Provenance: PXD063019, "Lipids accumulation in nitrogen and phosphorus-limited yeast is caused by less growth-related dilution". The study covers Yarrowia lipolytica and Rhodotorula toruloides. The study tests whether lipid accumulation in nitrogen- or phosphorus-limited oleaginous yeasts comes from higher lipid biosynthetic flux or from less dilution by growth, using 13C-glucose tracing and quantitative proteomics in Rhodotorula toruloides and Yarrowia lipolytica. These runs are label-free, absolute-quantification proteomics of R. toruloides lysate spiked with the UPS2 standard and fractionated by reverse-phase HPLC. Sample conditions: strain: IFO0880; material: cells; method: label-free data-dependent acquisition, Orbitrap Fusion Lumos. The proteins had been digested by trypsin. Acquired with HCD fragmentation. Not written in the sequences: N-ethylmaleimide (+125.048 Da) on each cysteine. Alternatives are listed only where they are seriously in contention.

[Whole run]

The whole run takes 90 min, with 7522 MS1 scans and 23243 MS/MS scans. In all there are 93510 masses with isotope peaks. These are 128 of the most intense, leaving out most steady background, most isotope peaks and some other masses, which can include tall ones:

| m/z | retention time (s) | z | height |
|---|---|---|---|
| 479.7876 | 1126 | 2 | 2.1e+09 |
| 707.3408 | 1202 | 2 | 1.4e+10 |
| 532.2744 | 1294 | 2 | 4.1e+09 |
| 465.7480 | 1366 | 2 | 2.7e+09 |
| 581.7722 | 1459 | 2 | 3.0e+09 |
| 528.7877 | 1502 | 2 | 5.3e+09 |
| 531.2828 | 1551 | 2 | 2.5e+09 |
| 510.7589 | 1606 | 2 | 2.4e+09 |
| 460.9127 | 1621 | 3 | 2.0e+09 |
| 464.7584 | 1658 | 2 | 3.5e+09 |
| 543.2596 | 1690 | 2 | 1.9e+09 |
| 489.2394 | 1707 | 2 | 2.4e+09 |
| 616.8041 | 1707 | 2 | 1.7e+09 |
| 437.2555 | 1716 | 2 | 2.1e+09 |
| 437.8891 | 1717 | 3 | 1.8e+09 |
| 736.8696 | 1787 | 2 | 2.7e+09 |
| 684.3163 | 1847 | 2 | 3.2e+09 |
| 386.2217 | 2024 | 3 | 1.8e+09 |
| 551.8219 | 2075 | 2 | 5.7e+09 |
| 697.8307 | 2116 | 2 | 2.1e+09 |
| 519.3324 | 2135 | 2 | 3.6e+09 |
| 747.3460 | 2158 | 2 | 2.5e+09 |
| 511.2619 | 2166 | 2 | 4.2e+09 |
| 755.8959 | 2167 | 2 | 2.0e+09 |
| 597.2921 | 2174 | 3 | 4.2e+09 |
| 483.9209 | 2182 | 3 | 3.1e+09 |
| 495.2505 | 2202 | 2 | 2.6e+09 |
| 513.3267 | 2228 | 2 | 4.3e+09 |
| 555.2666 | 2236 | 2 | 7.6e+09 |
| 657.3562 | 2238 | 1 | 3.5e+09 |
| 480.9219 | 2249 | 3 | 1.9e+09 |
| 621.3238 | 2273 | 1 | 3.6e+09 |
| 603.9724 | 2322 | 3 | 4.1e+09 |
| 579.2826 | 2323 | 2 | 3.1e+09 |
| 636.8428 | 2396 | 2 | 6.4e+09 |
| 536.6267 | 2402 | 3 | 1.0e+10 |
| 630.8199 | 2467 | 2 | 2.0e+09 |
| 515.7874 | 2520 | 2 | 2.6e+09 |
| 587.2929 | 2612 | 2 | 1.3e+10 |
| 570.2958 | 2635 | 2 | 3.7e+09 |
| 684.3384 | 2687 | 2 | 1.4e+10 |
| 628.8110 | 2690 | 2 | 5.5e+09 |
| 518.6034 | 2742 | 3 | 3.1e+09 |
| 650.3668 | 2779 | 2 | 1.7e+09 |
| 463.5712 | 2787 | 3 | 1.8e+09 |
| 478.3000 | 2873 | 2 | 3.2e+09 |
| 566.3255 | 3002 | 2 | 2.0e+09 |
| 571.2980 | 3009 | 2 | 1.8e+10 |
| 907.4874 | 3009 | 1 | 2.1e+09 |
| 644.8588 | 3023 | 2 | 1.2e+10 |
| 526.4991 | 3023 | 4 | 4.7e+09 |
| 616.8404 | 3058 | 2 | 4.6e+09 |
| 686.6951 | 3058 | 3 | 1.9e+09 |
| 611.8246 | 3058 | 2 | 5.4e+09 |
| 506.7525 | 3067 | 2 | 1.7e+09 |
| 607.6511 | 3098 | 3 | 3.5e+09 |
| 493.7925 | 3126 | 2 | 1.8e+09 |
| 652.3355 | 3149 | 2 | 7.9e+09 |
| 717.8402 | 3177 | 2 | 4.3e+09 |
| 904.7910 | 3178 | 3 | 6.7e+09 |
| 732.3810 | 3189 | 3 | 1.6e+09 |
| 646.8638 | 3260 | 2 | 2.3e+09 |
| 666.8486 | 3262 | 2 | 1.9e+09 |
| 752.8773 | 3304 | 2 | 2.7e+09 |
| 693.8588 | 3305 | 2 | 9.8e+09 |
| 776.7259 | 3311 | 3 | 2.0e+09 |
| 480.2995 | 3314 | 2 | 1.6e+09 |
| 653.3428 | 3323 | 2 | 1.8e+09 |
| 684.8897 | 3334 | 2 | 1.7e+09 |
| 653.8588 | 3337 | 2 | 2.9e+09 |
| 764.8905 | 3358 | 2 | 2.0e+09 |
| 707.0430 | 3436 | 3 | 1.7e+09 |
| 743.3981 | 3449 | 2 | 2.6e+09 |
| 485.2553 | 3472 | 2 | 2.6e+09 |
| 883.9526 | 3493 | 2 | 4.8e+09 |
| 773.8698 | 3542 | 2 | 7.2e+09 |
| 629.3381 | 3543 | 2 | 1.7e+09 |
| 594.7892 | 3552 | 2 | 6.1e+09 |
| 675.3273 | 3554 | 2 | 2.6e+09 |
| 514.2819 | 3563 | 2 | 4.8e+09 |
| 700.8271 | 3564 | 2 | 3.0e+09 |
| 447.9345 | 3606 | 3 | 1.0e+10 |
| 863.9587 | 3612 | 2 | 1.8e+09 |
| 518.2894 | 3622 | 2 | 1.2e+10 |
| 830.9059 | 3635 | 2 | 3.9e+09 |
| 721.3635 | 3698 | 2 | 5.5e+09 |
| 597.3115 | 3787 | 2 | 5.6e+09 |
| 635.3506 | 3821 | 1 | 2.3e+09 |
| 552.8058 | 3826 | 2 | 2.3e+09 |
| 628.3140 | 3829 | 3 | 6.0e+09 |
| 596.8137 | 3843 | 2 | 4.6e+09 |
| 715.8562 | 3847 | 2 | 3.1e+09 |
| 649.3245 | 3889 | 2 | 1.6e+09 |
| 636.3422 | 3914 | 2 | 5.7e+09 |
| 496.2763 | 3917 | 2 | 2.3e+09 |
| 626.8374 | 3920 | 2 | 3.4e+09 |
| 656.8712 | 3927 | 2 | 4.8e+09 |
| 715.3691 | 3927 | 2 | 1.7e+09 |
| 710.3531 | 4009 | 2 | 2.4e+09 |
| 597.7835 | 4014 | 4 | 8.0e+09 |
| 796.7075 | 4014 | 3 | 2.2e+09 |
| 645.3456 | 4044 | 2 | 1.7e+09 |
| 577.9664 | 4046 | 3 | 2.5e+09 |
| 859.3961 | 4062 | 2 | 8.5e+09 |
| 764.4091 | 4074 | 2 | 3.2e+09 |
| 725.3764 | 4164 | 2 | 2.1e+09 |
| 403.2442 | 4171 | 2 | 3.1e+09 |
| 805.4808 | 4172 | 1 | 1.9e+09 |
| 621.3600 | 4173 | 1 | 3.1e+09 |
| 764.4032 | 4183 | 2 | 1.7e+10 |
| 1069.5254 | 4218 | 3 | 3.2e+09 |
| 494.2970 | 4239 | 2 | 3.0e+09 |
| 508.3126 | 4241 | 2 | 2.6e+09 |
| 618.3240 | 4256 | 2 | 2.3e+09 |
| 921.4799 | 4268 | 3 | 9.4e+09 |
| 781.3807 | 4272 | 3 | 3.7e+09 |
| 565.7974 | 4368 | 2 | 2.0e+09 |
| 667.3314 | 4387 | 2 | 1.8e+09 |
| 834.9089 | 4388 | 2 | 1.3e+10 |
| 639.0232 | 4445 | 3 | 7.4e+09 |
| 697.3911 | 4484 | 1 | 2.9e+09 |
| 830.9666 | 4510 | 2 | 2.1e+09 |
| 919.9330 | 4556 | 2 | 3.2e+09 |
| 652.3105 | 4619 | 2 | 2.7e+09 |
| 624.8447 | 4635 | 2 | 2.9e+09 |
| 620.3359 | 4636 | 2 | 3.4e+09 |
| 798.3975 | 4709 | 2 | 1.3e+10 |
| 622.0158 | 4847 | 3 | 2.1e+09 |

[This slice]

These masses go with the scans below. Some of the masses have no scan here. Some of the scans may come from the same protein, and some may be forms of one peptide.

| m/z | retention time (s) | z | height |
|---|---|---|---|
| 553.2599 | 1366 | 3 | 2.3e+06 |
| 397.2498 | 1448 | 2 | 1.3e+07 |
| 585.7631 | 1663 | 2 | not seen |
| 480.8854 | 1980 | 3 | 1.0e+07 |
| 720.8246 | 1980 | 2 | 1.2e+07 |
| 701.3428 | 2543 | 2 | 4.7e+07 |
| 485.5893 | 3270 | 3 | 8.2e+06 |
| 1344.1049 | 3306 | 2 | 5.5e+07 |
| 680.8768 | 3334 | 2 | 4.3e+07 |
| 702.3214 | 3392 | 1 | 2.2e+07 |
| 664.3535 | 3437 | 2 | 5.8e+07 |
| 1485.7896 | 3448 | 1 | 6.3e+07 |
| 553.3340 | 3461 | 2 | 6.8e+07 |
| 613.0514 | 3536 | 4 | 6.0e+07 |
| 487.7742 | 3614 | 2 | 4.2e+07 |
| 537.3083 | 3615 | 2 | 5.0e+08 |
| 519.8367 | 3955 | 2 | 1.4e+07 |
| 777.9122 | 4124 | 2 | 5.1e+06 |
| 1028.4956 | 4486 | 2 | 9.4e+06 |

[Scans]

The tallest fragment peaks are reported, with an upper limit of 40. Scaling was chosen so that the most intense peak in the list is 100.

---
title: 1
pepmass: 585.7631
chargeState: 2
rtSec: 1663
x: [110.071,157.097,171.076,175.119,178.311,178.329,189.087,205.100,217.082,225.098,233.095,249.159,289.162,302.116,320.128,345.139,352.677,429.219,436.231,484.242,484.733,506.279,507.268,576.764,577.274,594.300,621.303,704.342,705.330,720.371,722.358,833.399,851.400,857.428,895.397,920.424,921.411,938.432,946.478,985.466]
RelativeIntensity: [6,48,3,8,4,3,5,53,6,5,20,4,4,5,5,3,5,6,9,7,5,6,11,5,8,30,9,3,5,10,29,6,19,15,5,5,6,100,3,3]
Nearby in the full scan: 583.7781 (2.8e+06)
Ranking:
1) TMSEQSAFNR (prob. 0.99)
From: FGENESH: predicted gene_8.215 protein (FGENESH: predicted gene_8.215, A0A0K3CFK4)
Matched peaks: {"y1": 175.119, "y2": 289.162, "y3": 436.231, "y4": 507.268, "y5": 594.300, "y6": 722.358, "y7": 851.400, "y8": 938.432, "b2": 233.095, "b3": 320.128, "y5-NH3": 577.274, "y6-H2O": 704.342, "y6-NH3": 705.330, "y6-H2O^2+": 352.677, "y8-H2O": 920.424, "y8-NH3": 921.411, "b3-H2O": 302.116, "a2": 205.100, "parent-H2O^2+": 576.764, "internal-SE-CO": 189.087, "internal-SE": 217.082, "internal-SEQ": 345.139}

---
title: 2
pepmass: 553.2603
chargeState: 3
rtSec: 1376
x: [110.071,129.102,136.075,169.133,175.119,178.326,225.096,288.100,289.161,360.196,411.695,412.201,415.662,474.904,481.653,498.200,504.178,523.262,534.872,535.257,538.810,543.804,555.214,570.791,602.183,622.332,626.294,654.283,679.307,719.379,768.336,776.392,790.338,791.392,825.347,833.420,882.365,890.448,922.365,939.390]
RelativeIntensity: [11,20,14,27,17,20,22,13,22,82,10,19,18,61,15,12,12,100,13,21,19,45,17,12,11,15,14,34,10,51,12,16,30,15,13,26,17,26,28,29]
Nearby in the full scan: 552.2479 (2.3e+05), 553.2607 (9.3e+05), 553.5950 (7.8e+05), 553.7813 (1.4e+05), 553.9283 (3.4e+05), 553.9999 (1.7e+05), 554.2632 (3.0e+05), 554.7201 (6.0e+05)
Ranking:
1) SHSGEGVNGGGPVYAGGR (prob. 0.99)
From: BY PROTMAP: gi|472587919|gb|EMS25415.1| high-glucose-regulated protein 8 [Rhodosporidium toruloides NP11] gi|647401579|emb|CDR47920.1| RHTO0S15e03664g1_1 [Rhodosporidium toruloides] (FGENESH: predicted gene_7.387, A0A0K3CLQ6)
Matched peaks: {"y1": 175.119, "y3": 289.161, "y4": 360.196, "y5": 523.262, "y6": 622.332, "y7": 719.379, "y8": 776.392, "y9": 833.420, "y10": 890.448, "b2": 225.096, "b5": 498.200, "b6": 555.214, "b7": 654.283, "b8": 768.336, "b9": 825.347, "b10": 882.365, "b11": 939.390, "b11-NH3": 922.365, "imm(H)": 110.071, "imm(Y)": 136.075}

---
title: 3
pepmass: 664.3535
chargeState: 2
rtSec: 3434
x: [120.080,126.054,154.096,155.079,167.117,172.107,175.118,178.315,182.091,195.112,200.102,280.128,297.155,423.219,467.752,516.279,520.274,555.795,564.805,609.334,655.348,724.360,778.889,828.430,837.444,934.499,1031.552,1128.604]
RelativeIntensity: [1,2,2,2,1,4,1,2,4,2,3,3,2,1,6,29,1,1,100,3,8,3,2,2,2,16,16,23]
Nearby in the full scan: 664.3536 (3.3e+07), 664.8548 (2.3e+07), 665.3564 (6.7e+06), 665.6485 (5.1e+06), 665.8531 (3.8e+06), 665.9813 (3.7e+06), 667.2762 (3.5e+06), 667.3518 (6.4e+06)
Ranking:
1) QAPPPLDTSFVR (prob. 0.99)
From: Protein-S-isoprenylcysteine O-methyltransferase (FGENESH: predicted gene_2.309, A0A0K3C6K4)
Matched peaks: {"y1": 175.118, "y5": 609.334, "y6": 724.360, "y7": 837.444, "y8": 934.499, "y8^2+": 467.752, "y9": 1031.552, "y9^2+": 516.279, "y10": 1128.604, "y10^2+": 564.805, "b2": 200.102, "b3": 297.155, "y10-H2O^2+": 555.795, "b2-H2O": 182.091, "b3-NH3": 280.128, "a2": 172.107, "parent-H2O^2+": 655.348, "internal-PP-CO": 167.117, "internal-PP": 195.112, "internal-PPPLD": 520.274, "imm(F)": 120.080}

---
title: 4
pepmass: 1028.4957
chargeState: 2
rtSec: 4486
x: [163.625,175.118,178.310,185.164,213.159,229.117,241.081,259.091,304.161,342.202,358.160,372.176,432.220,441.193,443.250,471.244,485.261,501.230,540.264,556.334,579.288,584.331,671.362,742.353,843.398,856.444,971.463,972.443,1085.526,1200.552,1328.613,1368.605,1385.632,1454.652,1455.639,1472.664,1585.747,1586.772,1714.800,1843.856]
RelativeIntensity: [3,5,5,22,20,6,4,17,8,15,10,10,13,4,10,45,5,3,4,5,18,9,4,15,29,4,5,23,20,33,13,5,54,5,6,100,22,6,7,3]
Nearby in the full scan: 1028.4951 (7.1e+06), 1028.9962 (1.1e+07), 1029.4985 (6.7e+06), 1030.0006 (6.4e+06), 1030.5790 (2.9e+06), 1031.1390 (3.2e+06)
Ranking:
1) IVEEISGQDLETYFQER (prob. 0.99)
From: BY PROTMAP: gi|342319849|gb|EGU11794.1| MPU1p [Rhodotorula glutinis ATCC 204091] (FGENESH: predicted gene_3.217, A0A0K3CBJ3)
Matched peaks: {"y1": 175.118, "y2": 304.161, "y3": 432.220, "y4": 579.288, "y5": 742.353, "y6": 843.398, "y7": 972.443, "y8": 1085.526, "y9": 1200.552, "y10": 1328.613, "y11": 1385.632, "y12": 1472.664, "y13": 1585.747, "y14": 1714.800, "b2": 213.159, "b3": 342.202, "b4": 471.244, "b5": 584.331, "b6": 671.362, "b8": 856.444, "b9": 971.463, "y11-NH3": 1368.605, "y12-H2O": 1454.652, "y12-NH3": 1455.639, "a2": 185.164, "a4": 443.250, "a5": 556.334, "internal-VE": 229.117, "internal-EE-H2O": 241.081, "internal-EE": 259.091, "internal-VEE": 358.160, "internal-EEI": 372.176}

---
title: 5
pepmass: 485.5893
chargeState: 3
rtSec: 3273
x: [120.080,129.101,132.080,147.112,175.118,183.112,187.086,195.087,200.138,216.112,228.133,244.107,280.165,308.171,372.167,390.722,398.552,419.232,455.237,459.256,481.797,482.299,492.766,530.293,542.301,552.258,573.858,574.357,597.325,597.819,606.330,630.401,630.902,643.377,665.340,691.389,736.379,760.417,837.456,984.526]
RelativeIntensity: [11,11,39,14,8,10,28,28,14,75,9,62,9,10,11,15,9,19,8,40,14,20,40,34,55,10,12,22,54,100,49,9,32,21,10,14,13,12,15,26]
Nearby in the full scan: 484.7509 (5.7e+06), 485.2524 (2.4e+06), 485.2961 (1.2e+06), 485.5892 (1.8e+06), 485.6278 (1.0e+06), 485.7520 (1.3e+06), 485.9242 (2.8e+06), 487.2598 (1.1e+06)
Ranking:
1) GWQVFGHIAPSQK (prob. 0.99)
From: BY PROTMAP: gi|472585030|gb|EMS22596.1| oxysterol-binding protein [Rhodosporidium toruloides NP11] gi|647403349|emb|CDR49477.1| RHTO0S27e00518g1_1 [Rhodosporidium toruloides] (FGENESH: predicted gene_6.32, A0A0K3CBX3)
Matched peaks: {"y1": 147.112, "y4": 459.256, "y5": 530.293, "y6": 643.377, "y7^2+": 390.722, "y8": 837.456, "y8^2+": 419.232, "y9": 984.526, "y9^2+": 492.766, "y10^2+": 542.301, "y11^2+": 606.330, "b2": 244.107, "b3": 372.167, "y1-H2O": 129.101, "y11-H2O^2+": 597.325, "y11-NH3^2+": 597.819, "a2": 216.112, "internal-GH": 195.087, "internal-QV-CO": 200.138, "internal-QV": 228.133, "internal-GHI": 308.171, "internal-FGHI": 455.237, "imm(F)": 120.080}

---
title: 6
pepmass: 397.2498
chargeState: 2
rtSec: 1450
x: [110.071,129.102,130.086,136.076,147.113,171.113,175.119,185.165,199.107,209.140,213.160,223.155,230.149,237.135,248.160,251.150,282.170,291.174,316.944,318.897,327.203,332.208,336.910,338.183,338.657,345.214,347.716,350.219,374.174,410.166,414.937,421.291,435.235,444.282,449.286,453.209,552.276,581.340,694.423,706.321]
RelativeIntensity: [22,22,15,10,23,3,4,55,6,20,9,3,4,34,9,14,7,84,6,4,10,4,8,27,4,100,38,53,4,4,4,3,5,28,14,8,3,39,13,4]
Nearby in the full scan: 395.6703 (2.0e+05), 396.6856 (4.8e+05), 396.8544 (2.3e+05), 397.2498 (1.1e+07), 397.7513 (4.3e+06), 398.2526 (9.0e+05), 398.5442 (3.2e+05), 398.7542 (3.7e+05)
Ranking:
1) VLHVPTK (prob. 0.95)
From: BY PROTMAP: gi|472585702|gb|EMS23253.1| mitogen-activated protein kinase kinase 1 [Rhodosporidium toruloides NP11] gi|647400611|emb|CDR46244.1| RHTO0S12e01992g1_1 [Rhodosporidium toruloides] (FGENESH: predicted gene_14.184, A0A0K3CP79)
Matched peaks: {"y1": 147.113, "y2": 248.160, "y3": 345.214, "y4": 444.282, "y5": 581.340, "y5^2+": 291.174, "y6": 694.423, "y6^2+": 347.716, "b2": 213.160, "b3": 350.219, "b4": 449.286, "y1-H2O": 129.102, "y1-NH3": 130.086, "y2-H2O": 230.149, "y3-H2O": 327.203, "y5-H2O^2+": 282.170, "b3-H2O": 332.208, "a2": 185.165, "a4": 421.291, "internal-PT-CO": 171.113, "internal-PT": 199.107, "internal-HV-CO": 209.140, "internal-LH-CO": 223.155, "internal-HV": 237.135, "internal-LH": 251.150, "internal-HVPT": 435.235, "imm(H)": 110.071}

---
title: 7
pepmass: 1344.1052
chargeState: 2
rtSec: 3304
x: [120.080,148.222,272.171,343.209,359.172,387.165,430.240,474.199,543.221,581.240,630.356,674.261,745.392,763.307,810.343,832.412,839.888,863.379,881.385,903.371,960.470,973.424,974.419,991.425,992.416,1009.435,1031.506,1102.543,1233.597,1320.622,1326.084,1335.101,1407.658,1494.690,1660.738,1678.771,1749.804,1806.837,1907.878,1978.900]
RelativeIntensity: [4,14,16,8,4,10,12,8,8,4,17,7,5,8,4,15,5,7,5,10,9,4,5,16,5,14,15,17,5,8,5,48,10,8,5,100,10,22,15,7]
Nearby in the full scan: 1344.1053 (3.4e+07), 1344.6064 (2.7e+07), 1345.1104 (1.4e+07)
Ranking:
1) QAGFSSMATGAPSSSSMAAQSDSLSAPR (prob. 0.99)
From: BY PROTMAP: gi|472587919|gb|EMS25415.1| high-glucose-regulated protein 8 [Rhodosporidium toruloides NP11] gi|647401579|emb|CDR47920.1| RHTO0S15e03664g1_1 [Rhodosporidium toruloides] (FGENESH: predicted gene_7.387, A0A0K3CLQ6)
Matched peaks: {"y2": 272.171, "y3": 343.209, "y4": 430.240, "y6": 630.356, "y7": 745.392, "y8": 832.412, "y9": 960.470, "y10": 1031.506, "y11": 1102.543, "y12": 1233.597, "y13": 1320.622, "y14": 1407.658, "y15": 1494.690, "y17": 1678.771, "y17^2+": 839.888, "y18": 1749.804, "y19": 1806.837, "y20": 1907.878, "y21": 1978.900, "b9": 881.385, "b11": 1009.435, "y17-H2O": 1660.738, "b4-NH3": 387.165, "b5-NH3": 474.199, "b8-NH3": 763.307, "b9-H2O": 863.379, "b11-H2O": 991.425, "b11-NH3": 992.416, "parent-H2O^2+": 1335.101, "imm(F)": 120.080}

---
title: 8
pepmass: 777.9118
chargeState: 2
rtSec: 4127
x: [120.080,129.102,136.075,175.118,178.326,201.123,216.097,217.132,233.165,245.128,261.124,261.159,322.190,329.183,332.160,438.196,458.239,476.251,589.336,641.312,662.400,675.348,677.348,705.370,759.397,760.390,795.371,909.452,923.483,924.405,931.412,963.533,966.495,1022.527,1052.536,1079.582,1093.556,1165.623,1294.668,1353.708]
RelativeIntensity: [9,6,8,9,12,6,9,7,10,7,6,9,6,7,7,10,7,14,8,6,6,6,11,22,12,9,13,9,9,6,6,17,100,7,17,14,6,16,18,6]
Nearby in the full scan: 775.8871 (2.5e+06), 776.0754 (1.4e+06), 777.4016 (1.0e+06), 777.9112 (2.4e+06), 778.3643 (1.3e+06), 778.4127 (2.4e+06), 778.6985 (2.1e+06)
Ranking:
1) LFSQLPTTYTDLR (prob. 0.75)
From: Trafficking protein particle complex subunit 10, TRAPPC10-domain containing protein (AAT19DRAFT_9906, A0A2T0A1C4), if the peptide is right
Matched peaks: {"y1": 175.118, "y8": 966.495, "y9": 1079.582, "y11": 1294.668, "b2": 261.159, "b4": 476.251, "b5": 589.336, "b4-H2O": 458.239, "a2": 233.165, "internal-SQ": 216.097, "internal-SQL": 329.183, "imm(F)": 120.080, "imm(Y)": 136.075}

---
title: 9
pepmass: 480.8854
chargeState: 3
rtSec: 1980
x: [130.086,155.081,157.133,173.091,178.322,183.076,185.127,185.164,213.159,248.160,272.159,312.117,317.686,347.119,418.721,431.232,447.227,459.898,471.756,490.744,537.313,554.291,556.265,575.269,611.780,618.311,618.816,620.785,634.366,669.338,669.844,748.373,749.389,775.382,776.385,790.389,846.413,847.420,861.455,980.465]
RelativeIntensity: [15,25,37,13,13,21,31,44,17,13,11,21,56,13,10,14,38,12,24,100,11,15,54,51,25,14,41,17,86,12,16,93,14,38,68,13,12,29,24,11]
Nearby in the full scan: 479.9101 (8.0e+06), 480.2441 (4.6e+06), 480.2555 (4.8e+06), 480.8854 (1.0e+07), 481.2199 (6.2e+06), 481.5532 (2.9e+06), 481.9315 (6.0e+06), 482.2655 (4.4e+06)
Ranking:
1) EAEMSGSDPFSRK (prob. 0.99)
From: BY PROTMAP: gi|342319849|gb|EGU11794.1| MPU1p [Rhodotorula glutinis ATCC 204091] (FGENESH: predicted gene_3.217, A0A0K3CBJ3)
Matched peaks: {"y4": 537.313, "y5": 634.366, "y5^2+": 317.686, "y6": 749.389, "y7^2+": 418.721, "y8^2+": 447.227, "y9^2+": 490.744, "y10^2+": 556.265, "y11^2+": 620.785, "y1-NH3": 130.086, "y11-H2O^2+": 611.780, "b2-H2O": 183.076, "b3-H2O": 312.117, "a2": 173.091, "internal-SGSD": 347.119}

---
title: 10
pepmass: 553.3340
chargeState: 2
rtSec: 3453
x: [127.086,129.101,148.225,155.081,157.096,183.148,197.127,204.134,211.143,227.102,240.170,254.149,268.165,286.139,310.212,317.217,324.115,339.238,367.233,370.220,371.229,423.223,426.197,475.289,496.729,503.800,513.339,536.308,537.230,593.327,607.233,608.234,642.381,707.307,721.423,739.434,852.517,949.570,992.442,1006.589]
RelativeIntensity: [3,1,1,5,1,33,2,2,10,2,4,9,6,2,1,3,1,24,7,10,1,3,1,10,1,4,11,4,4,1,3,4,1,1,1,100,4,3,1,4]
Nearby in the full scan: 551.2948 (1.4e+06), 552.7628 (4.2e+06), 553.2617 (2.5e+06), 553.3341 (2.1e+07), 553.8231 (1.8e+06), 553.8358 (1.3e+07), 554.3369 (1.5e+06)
Ranking:
1) VGPIPEPVIGK (prob. 0.99)
From: BY PROTMAP: gi|472585702|gb|EMS23253.1| mitogen-activated protein kinase kinase 1 [Rhodosporidium toruloides NP11] gi|647400611|emb|CDR46244.1| RHTO0S12e01992g1_1 [Rhodosporidium toruloides] (FGENESH: predicted gene_14.184, A0A0K3CP79)
Matched peaks: {"y2": 204.134, "y3": 317.217, "y5": 513.339, "y6": 642.381, "y7": 739.434, "y7^2+": 370.220, "y8": 852.517, "y9": 949.570, "y9^2+": 475.289, "y10": 1006.589, "y10^2+": 503.800, "b2": 157.096, "b3": 254.149, "b4": 367.233, "b6": 593.327, "y7-H2O": 721.423, "a2": 129.101, "a4": 339.238, "internal-GP-CO": 127.086, "internal-GP": 155.081, "internal-PI-CO": 183.148, "internal-PV": 197.127, "internal-PI": 211.143, "internal-PE": 227.102, "internal-GPI": 268.165, "internal-PVI": 310.212, "internal-PEPV": 423.223, "internal-PEPVI": 536.308}

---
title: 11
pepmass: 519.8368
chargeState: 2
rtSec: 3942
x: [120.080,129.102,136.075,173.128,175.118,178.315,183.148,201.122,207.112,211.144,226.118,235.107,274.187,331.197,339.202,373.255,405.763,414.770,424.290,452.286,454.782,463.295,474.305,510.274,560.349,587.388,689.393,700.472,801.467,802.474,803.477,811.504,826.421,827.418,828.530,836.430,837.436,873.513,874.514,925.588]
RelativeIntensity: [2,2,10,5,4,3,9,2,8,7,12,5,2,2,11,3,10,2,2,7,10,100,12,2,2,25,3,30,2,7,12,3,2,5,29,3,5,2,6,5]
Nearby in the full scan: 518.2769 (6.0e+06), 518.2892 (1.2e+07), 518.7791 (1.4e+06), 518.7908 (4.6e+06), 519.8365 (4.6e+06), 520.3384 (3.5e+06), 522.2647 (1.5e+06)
Ranking:
1) LPQIITVVR (prob. 0.99)
From: BY PROTMAP: gi|342319849|gb|EGU11794.1| MPU1p [Rhodotorula glutinis ATCC 204091] (FGENESH: predicted gene_3.217, A0A0K3CBJ3)
Matched peaks: {"y1": 175.118, "y2": 274.187, "y3": 373.255, "y4": 474.305, "y5": 587.388, "y6": 700.472, "y7": 828.530, "y7^2+": 414.770, "y8": 925.588, "y8^2+": 463.295, "b2": 211.144, "b3": 339.202, "b4": 452.286, "y7-NH3": 811.504, "y7-H2O^2+": 405.763, "y8-NH3^2+": 454.782, "a2": 183.148, "a4": 424.290, "internal-TV-CO": 173.128, "internal-TV": 201.122, "internal-PQ": 226.118}

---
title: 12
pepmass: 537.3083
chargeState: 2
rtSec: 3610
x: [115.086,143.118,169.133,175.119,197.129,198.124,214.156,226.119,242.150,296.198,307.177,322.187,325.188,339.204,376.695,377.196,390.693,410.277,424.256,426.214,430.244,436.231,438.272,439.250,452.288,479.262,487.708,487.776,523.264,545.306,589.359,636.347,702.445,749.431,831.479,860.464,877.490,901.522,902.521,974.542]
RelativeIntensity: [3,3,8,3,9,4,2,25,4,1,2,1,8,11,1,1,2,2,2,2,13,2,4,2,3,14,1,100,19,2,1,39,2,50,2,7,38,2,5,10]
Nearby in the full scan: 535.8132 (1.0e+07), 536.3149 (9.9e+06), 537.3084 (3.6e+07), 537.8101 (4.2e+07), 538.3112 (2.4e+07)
Ranking:
1) VPQILSNFR (prob. 0.99)
From: BY PROTMAP: gi|342319849|gb|EGU11794.1| MPU1p [Rhodotorula glutinis ATCC 204091] (FGENESH: predicted gene_3.217, A0A0K3CBJ3)
Matched peaks: {"y1": 175.119, "y2": 322.187, "y3": 436.231, "y4": 523.264, "y5": 636.347, "y6": 749.431, "y7": 877.490, "y7^2+": 439.250, "y8": 974.542, "y8^2+": 487.776, "b2": 197.129, "b3": 325.188, "b4": 438.272, "y7-NH3": 860.464, "y7-H2O^2+": 430.244, "y8-NH3^2+": 479.262, "b3-H2O": 307.177, "a2": 169.133, "a4": 410.277, "internal-PQ-CO": 198.124, "internal-QI-CO": 214.156, "internal-PQ": 226.119, "internal-QI": 242.150, "internal-PQI": 339.204, "internal-PQIL": 452.288}

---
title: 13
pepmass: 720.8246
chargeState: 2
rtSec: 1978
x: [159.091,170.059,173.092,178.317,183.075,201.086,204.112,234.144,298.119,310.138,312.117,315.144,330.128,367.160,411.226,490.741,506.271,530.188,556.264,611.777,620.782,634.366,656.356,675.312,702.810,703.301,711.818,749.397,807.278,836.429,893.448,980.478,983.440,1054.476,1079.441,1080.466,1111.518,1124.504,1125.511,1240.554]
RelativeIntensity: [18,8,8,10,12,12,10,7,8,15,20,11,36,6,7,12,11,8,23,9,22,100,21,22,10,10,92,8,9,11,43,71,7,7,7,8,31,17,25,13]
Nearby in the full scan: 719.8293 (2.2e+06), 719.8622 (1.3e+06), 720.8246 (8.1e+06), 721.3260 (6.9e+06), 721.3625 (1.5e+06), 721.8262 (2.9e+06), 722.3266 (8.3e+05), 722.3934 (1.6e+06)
The same neutral mass as scan 9, at another charge and at about the same time. Shared peaks include scan 9's y5, y6, y9^2+, y10^2+ and y11^2+.
Ranking:
1) EAEMSGSDPFSRK (prob. 0.99)
From: BY PROTMAP: gi|342319849|gb|EGU11794.1| MPU1p [Rhodotorula glutinis ATCC 204091] (FGENESH: predicted gene_3.217, A0A0K3CBJ3)
Matched peaks: {"y5": 634.366, "y6": 749.397, "y7": 836.429, "y8": 893.448, "y9": 980.478, "y9^2+": 490.741, "y10": 1111.518, "y10^2+": 556.264, "y11": 1240.554, "y11^2+": 620.782, "b2": 201.086, "b3": 330.128, "b8": 807.278, "y11-H2O^2+": 611.777, "b2-H2O": 183.075, "b3-H2O": 312.117, "b5-H2O": 530.188, "a2": 173.092, "parent-H2O^2+": 711.818}

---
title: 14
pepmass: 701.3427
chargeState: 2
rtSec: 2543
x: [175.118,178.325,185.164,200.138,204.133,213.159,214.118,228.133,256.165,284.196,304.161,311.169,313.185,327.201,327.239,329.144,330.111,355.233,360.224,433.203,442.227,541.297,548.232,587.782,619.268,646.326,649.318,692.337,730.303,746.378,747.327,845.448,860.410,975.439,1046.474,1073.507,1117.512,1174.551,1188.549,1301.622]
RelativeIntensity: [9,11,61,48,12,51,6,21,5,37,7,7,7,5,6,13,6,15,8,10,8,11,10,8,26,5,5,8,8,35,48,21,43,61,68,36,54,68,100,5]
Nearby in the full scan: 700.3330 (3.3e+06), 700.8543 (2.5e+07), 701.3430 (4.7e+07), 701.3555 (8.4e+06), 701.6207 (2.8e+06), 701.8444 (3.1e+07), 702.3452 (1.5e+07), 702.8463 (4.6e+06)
Ranking:
1) NLTCVSNNAGVGK (prob. 0.99)
From: Succinyl-CoA:3-ketoacid-coenzyme A transferase (RHTO0S_06e02872g, A0A061B1Q2)
Matched peaks: {"y2": 204.133, "y4": 360.224, "y8": 746.378, "y9": 845.448, "y10": 1073.507, "y11": 1174.551, "y11^2+": 587.782, "b2": 228.133, "b3-H2O": 311.169, "a2": 200.138, "parent-H2O^2+": 692.337, "internal-GVG": 214.118}
Likely co-fragmented peptide: VLAAADIQADEER, charge 2, m/z 700.85; its peaks: y1 175.118, b2 213.159, b3 284.196, y2 304.161, b4 355.233, y3 433.203, b6 541.297, y4 548.232, y5 619.268, y6 747.327, y7 860.410, y8 975.439, y9 1046.474, y10 1117.512, y11 1188.549

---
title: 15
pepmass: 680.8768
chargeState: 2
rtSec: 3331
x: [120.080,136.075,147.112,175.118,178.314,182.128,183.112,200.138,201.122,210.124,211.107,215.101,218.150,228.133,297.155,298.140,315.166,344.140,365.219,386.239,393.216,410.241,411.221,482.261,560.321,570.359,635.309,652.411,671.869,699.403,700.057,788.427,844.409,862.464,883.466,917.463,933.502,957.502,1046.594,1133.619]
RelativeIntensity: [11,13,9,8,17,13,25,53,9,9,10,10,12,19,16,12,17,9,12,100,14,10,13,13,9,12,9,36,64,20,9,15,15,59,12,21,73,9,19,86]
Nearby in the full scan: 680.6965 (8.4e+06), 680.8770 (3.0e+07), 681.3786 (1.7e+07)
Ranking:
1) QVSIAYEALPAAK (prob. 0.99)
From: Trafficking protein particle complex subunit 10, TRAPPC10-domain containing protein (AAT19DRAFT_9906, A0A2T0A1C4)
Matched peaks: {"y1": 147.112, "y2": 218.150, "y4": 386.239, "y6": 570.359, "y7": 699.403, "y8": 862.464, "y9": 933.502, "y10": 1046.594, "y11": 1133.619, "b2": 228.133, "b3": 315.166, "y2-NH3": 201.122, "b2-H2O": 210.124, "b2-NH3": 211.107, "b3-H2O": 297.155, "b3-NH3": 298.140, "b4-H2O": 410.241, "b4-NH3": 411.221, "b5-NH3": 482.261, "b8-H2O": 844.409, "b9-H2O": 957.502, "a2": 200.138, "parent-H2O^2+": 671.869, "imm(Y)": 136.075}

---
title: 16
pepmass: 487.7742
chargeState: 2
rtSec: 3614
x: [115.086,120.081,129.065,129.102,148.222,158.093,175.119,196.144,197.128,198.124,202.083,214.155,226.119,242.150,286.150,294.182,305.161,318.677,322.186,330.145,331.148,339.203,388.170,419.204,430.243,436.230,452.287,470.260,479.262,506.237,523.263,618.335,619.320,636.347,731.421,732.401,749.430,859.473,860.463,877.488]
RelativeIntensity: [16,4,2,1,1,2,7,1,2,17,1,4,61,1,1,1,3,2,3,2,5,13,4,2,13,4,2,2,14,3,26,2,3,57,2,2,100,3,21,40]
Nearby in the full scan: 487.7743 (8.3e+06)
Compared with scan 12, this peptide measures about 99.07 Da lighter. The two peak together, so the shorter may have broken off the longer in the ion source. The peaks in common include scan 12's y1, y2, y3, y4, y5, y6 and y7. Shifted by that mass: that scan's b3 to 226.119 (b2 here), b4 to 339.203 (b3 here).
Ranking:
1) PQILSNFR (prob. 0.99)
From: BY PROTMAP: gi|342319849|gb|EGU11794.1| MPU1p [Rhodotorula glutinis ATCC 204091] (FGENESH: predicted gene_3.217, A0A0K3CBJ3)
Matched peaks: {"y1": 175.119, "y2": 322.186, "y3": 436.230, "y4": 523.263, "y5": 636.347, "y5^2+": 318.677, "y6": 749.430, "y7": 877.488, "b2": 226.119, "b3": 339.203, "b4": 452.287, "y1-NH3": 158.093, "y2-NH3": 305.161, "y3-NH3": 419.204, "y4-NH3": 506.237, "y5-H2O": 618.335, "y5-NH3": 619.320, "y6-H2O": 731.421, "y6-NH3": 732.401, "y7-H2O": 859.473, "y7-NH3": 860.463, "y7-H2O^2+": 430.243, "a2": 198.124, "parent-NH3^2+": 479.262, "internal-SN": 202.083, "internal-QI-CO": 214.155, "internal-QI": 242.150, "imm(F)": 120.081}

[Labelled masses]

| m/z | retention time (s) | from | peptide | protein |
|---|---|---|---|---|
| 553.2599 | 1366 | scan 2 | SHSGEGVNGGGPVYAGGR | BY PROTMAP: gi|472587919|gb|EMS25415.1| high-glucose-regulated protein 8 [Rhodosporidium toruloides NP11] gi|647401579|emb|CDR47920.1| RHTO0S15e03664g1_1 [Rhodosporidium toruloides] (A0A0K3CLQ6) |
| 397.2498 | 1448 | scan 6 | VLHVPTK | BY PROTMAP: gi|472585702|gb|EMS23253.1| mitogen-activated protein kinase kinase 1 [Rhodosporidium toruloides NP11] gi|647400611|emb|CDR46244.1| RHTO0S12e01992g1_1 [Rhodosporidium toruloides] (A0A0K3CP79) |
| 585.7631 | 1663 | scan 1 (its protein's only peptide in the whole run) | TMSEQSAFNR | FGENESH: predicted gene_8.215 protein (A0A0K3CFK4) (rests on one peptide) |
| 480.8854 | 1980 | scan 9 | EAEMSGSDPFSRK | BY PROTMAP: gi|342319849|gb|EGU11794.1| MPU1p [Rhodotorula glutinis ATCC 204091] (A0A0K3CBJ3) |
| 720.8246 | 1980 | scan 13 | EAEMSGSDPFSRK | BY PROTMAP: gi|342319849|gb|EGU11794.1| MPU1p [Rhodotorula glutinis ATCC 204091] (A0A0K3CBJ3) |
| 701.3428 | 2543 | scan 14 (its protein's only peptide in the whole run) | NLTCVSNNAGVGK | Succinyl-CoA:3-ketoacid-coenzyme A transferase (A0A061B1Q2) (rests on one peptide) |
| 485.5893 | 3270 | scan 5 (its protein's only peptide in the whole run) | GWQVFGHIAPSQK | BY PROTMAP: gi|472585030|gb|EMS22596.1| oxysterol-binding protein [Rhodosporidium toruloides NP11] gi|647403349|emb|CDR49477.1| RHTO0S27e00518g1_1 [Rhodosporidium toruloides] (A0A0K3CBX3) (rests on one peptide) |
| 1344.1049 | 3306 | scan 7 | QAGFSSMATGAPSSSSMAAQSDSLSAPR | BY PROTMAP: gi|472587919|gb|EMS25415.1| high-glucose-regulated protein 8 [Rhodosporidium toruloides NP11] gi|647401579|emb|CDR47920.1| RHTO0S15e03664g1_1 [Rhodosporidium toruloides] (A0A0K3CLQ6) |
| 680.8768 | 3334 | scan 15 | QVSIAYEALPAAK | Trafficking protein particle complex subunit 10, TRAPPC10-domain containing protein (A0A2T0A1C4) |
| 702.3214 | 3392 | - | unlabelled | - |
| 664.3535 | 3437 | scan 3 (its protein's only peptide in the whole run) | QAPPPLDTSFVR | Protein-S-isoprenylcysteine O-methyltransferase (A0A0K3C6K4) (rests on one peptide) |
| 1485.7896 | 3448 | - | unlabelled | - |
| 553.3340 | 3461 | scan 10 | VGPIPEPVIGK | BY PROTMAP: gi|472585702|gb|EMS23253.1| mitogen-activated protein kinase kinase 1 [Rhodosporidium toruloides NP11] gi|647400611|emb|CDR46244.1| RHTO0S12e01992g1_1 [Rhodosporidium toruloides] (A0A0K3CP79) |
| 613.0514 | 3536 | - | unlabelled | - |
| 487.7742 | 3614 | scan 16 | PQILSNFR | BY PROTMAP: gi|342319849|gb|EGU11794.1| MPU1p [Rhodotorula glutinis ATCC 204091] (A0A0K3CBJ3) |
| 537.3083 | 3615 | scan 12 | VPQILSNFR | BY PROTMAP: gi|342319849|gb|EGU11794.1| MPU1p [Rhodotorula glutinis ATCC 204091] (A0A0K3CBJ3) |
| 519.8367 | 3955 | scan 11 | LPQIITVVR | BY PROTMAP: gi|342319849|gb|EGU11794.1| MPU1p [Rhodotorula glutinis ATCC 204091] (A0A0K3CBJ3) |
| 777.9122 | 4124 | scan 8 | LFSQLPTTYTDLR (uncertain) | Trafficking protein particle complex subunit 10, TRAPPC10-domain containing protein (A0A2T0A1C4), if the peptide is right |
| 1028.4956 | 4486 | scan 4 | IVEEISGQDLETYFQER | BY PROTMAP: gi|342319849|gb|EGU11794.1| MPU1p [Rhodotorula glutinis ATCC 204091] (A0A0K3CBJ3) |

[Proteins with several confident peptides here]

- Scans 2 and 7: 2 peptides of BY PROTMAP: gi|472587919|gb|EMS25415.1| high-glucose-regulated protein 8 [Rhodosporidium toruloides NP11] gi|647401579|emb|CDR47920.1| RHTO0S15e03664g1_1 [Rhodosporidium toruloides] (FGENESH: predicted gene_7.387, A0A0K3CLQ6). These scans cover residues 8-35 and 556-573 of its 1146 residues.
- Scans 4, 9, 11, 12, 13 and 16: 5 peptides of BY PROTMAP: gi|342319849|gb|EGU11794.1| MPU1p [Rhodotorula glutinis ATCC 204091] (FGENESH: predicted gene_3.217, A0A0K3CBJ3). These scans cover residues 72-80, 186-194, 593-609 and 713-725 of its 854 residues.
- Scans 6 and 10: 2 peptides of BY PROTMAP: gi|472585702|gb|EMS23253.1| mitogen-activated protein kinase kinase 1 [Rhodosporidium toruloides NP11] gi|647400611|emb|CDR46244.1| RHTO0S12e01992g1_1 [Rhodosporidium toruloides] (FGENESH: predicted gene_14.184, A0A0K3CP79). These scans cover residues 152-158 and 225-235 of its 511 residues.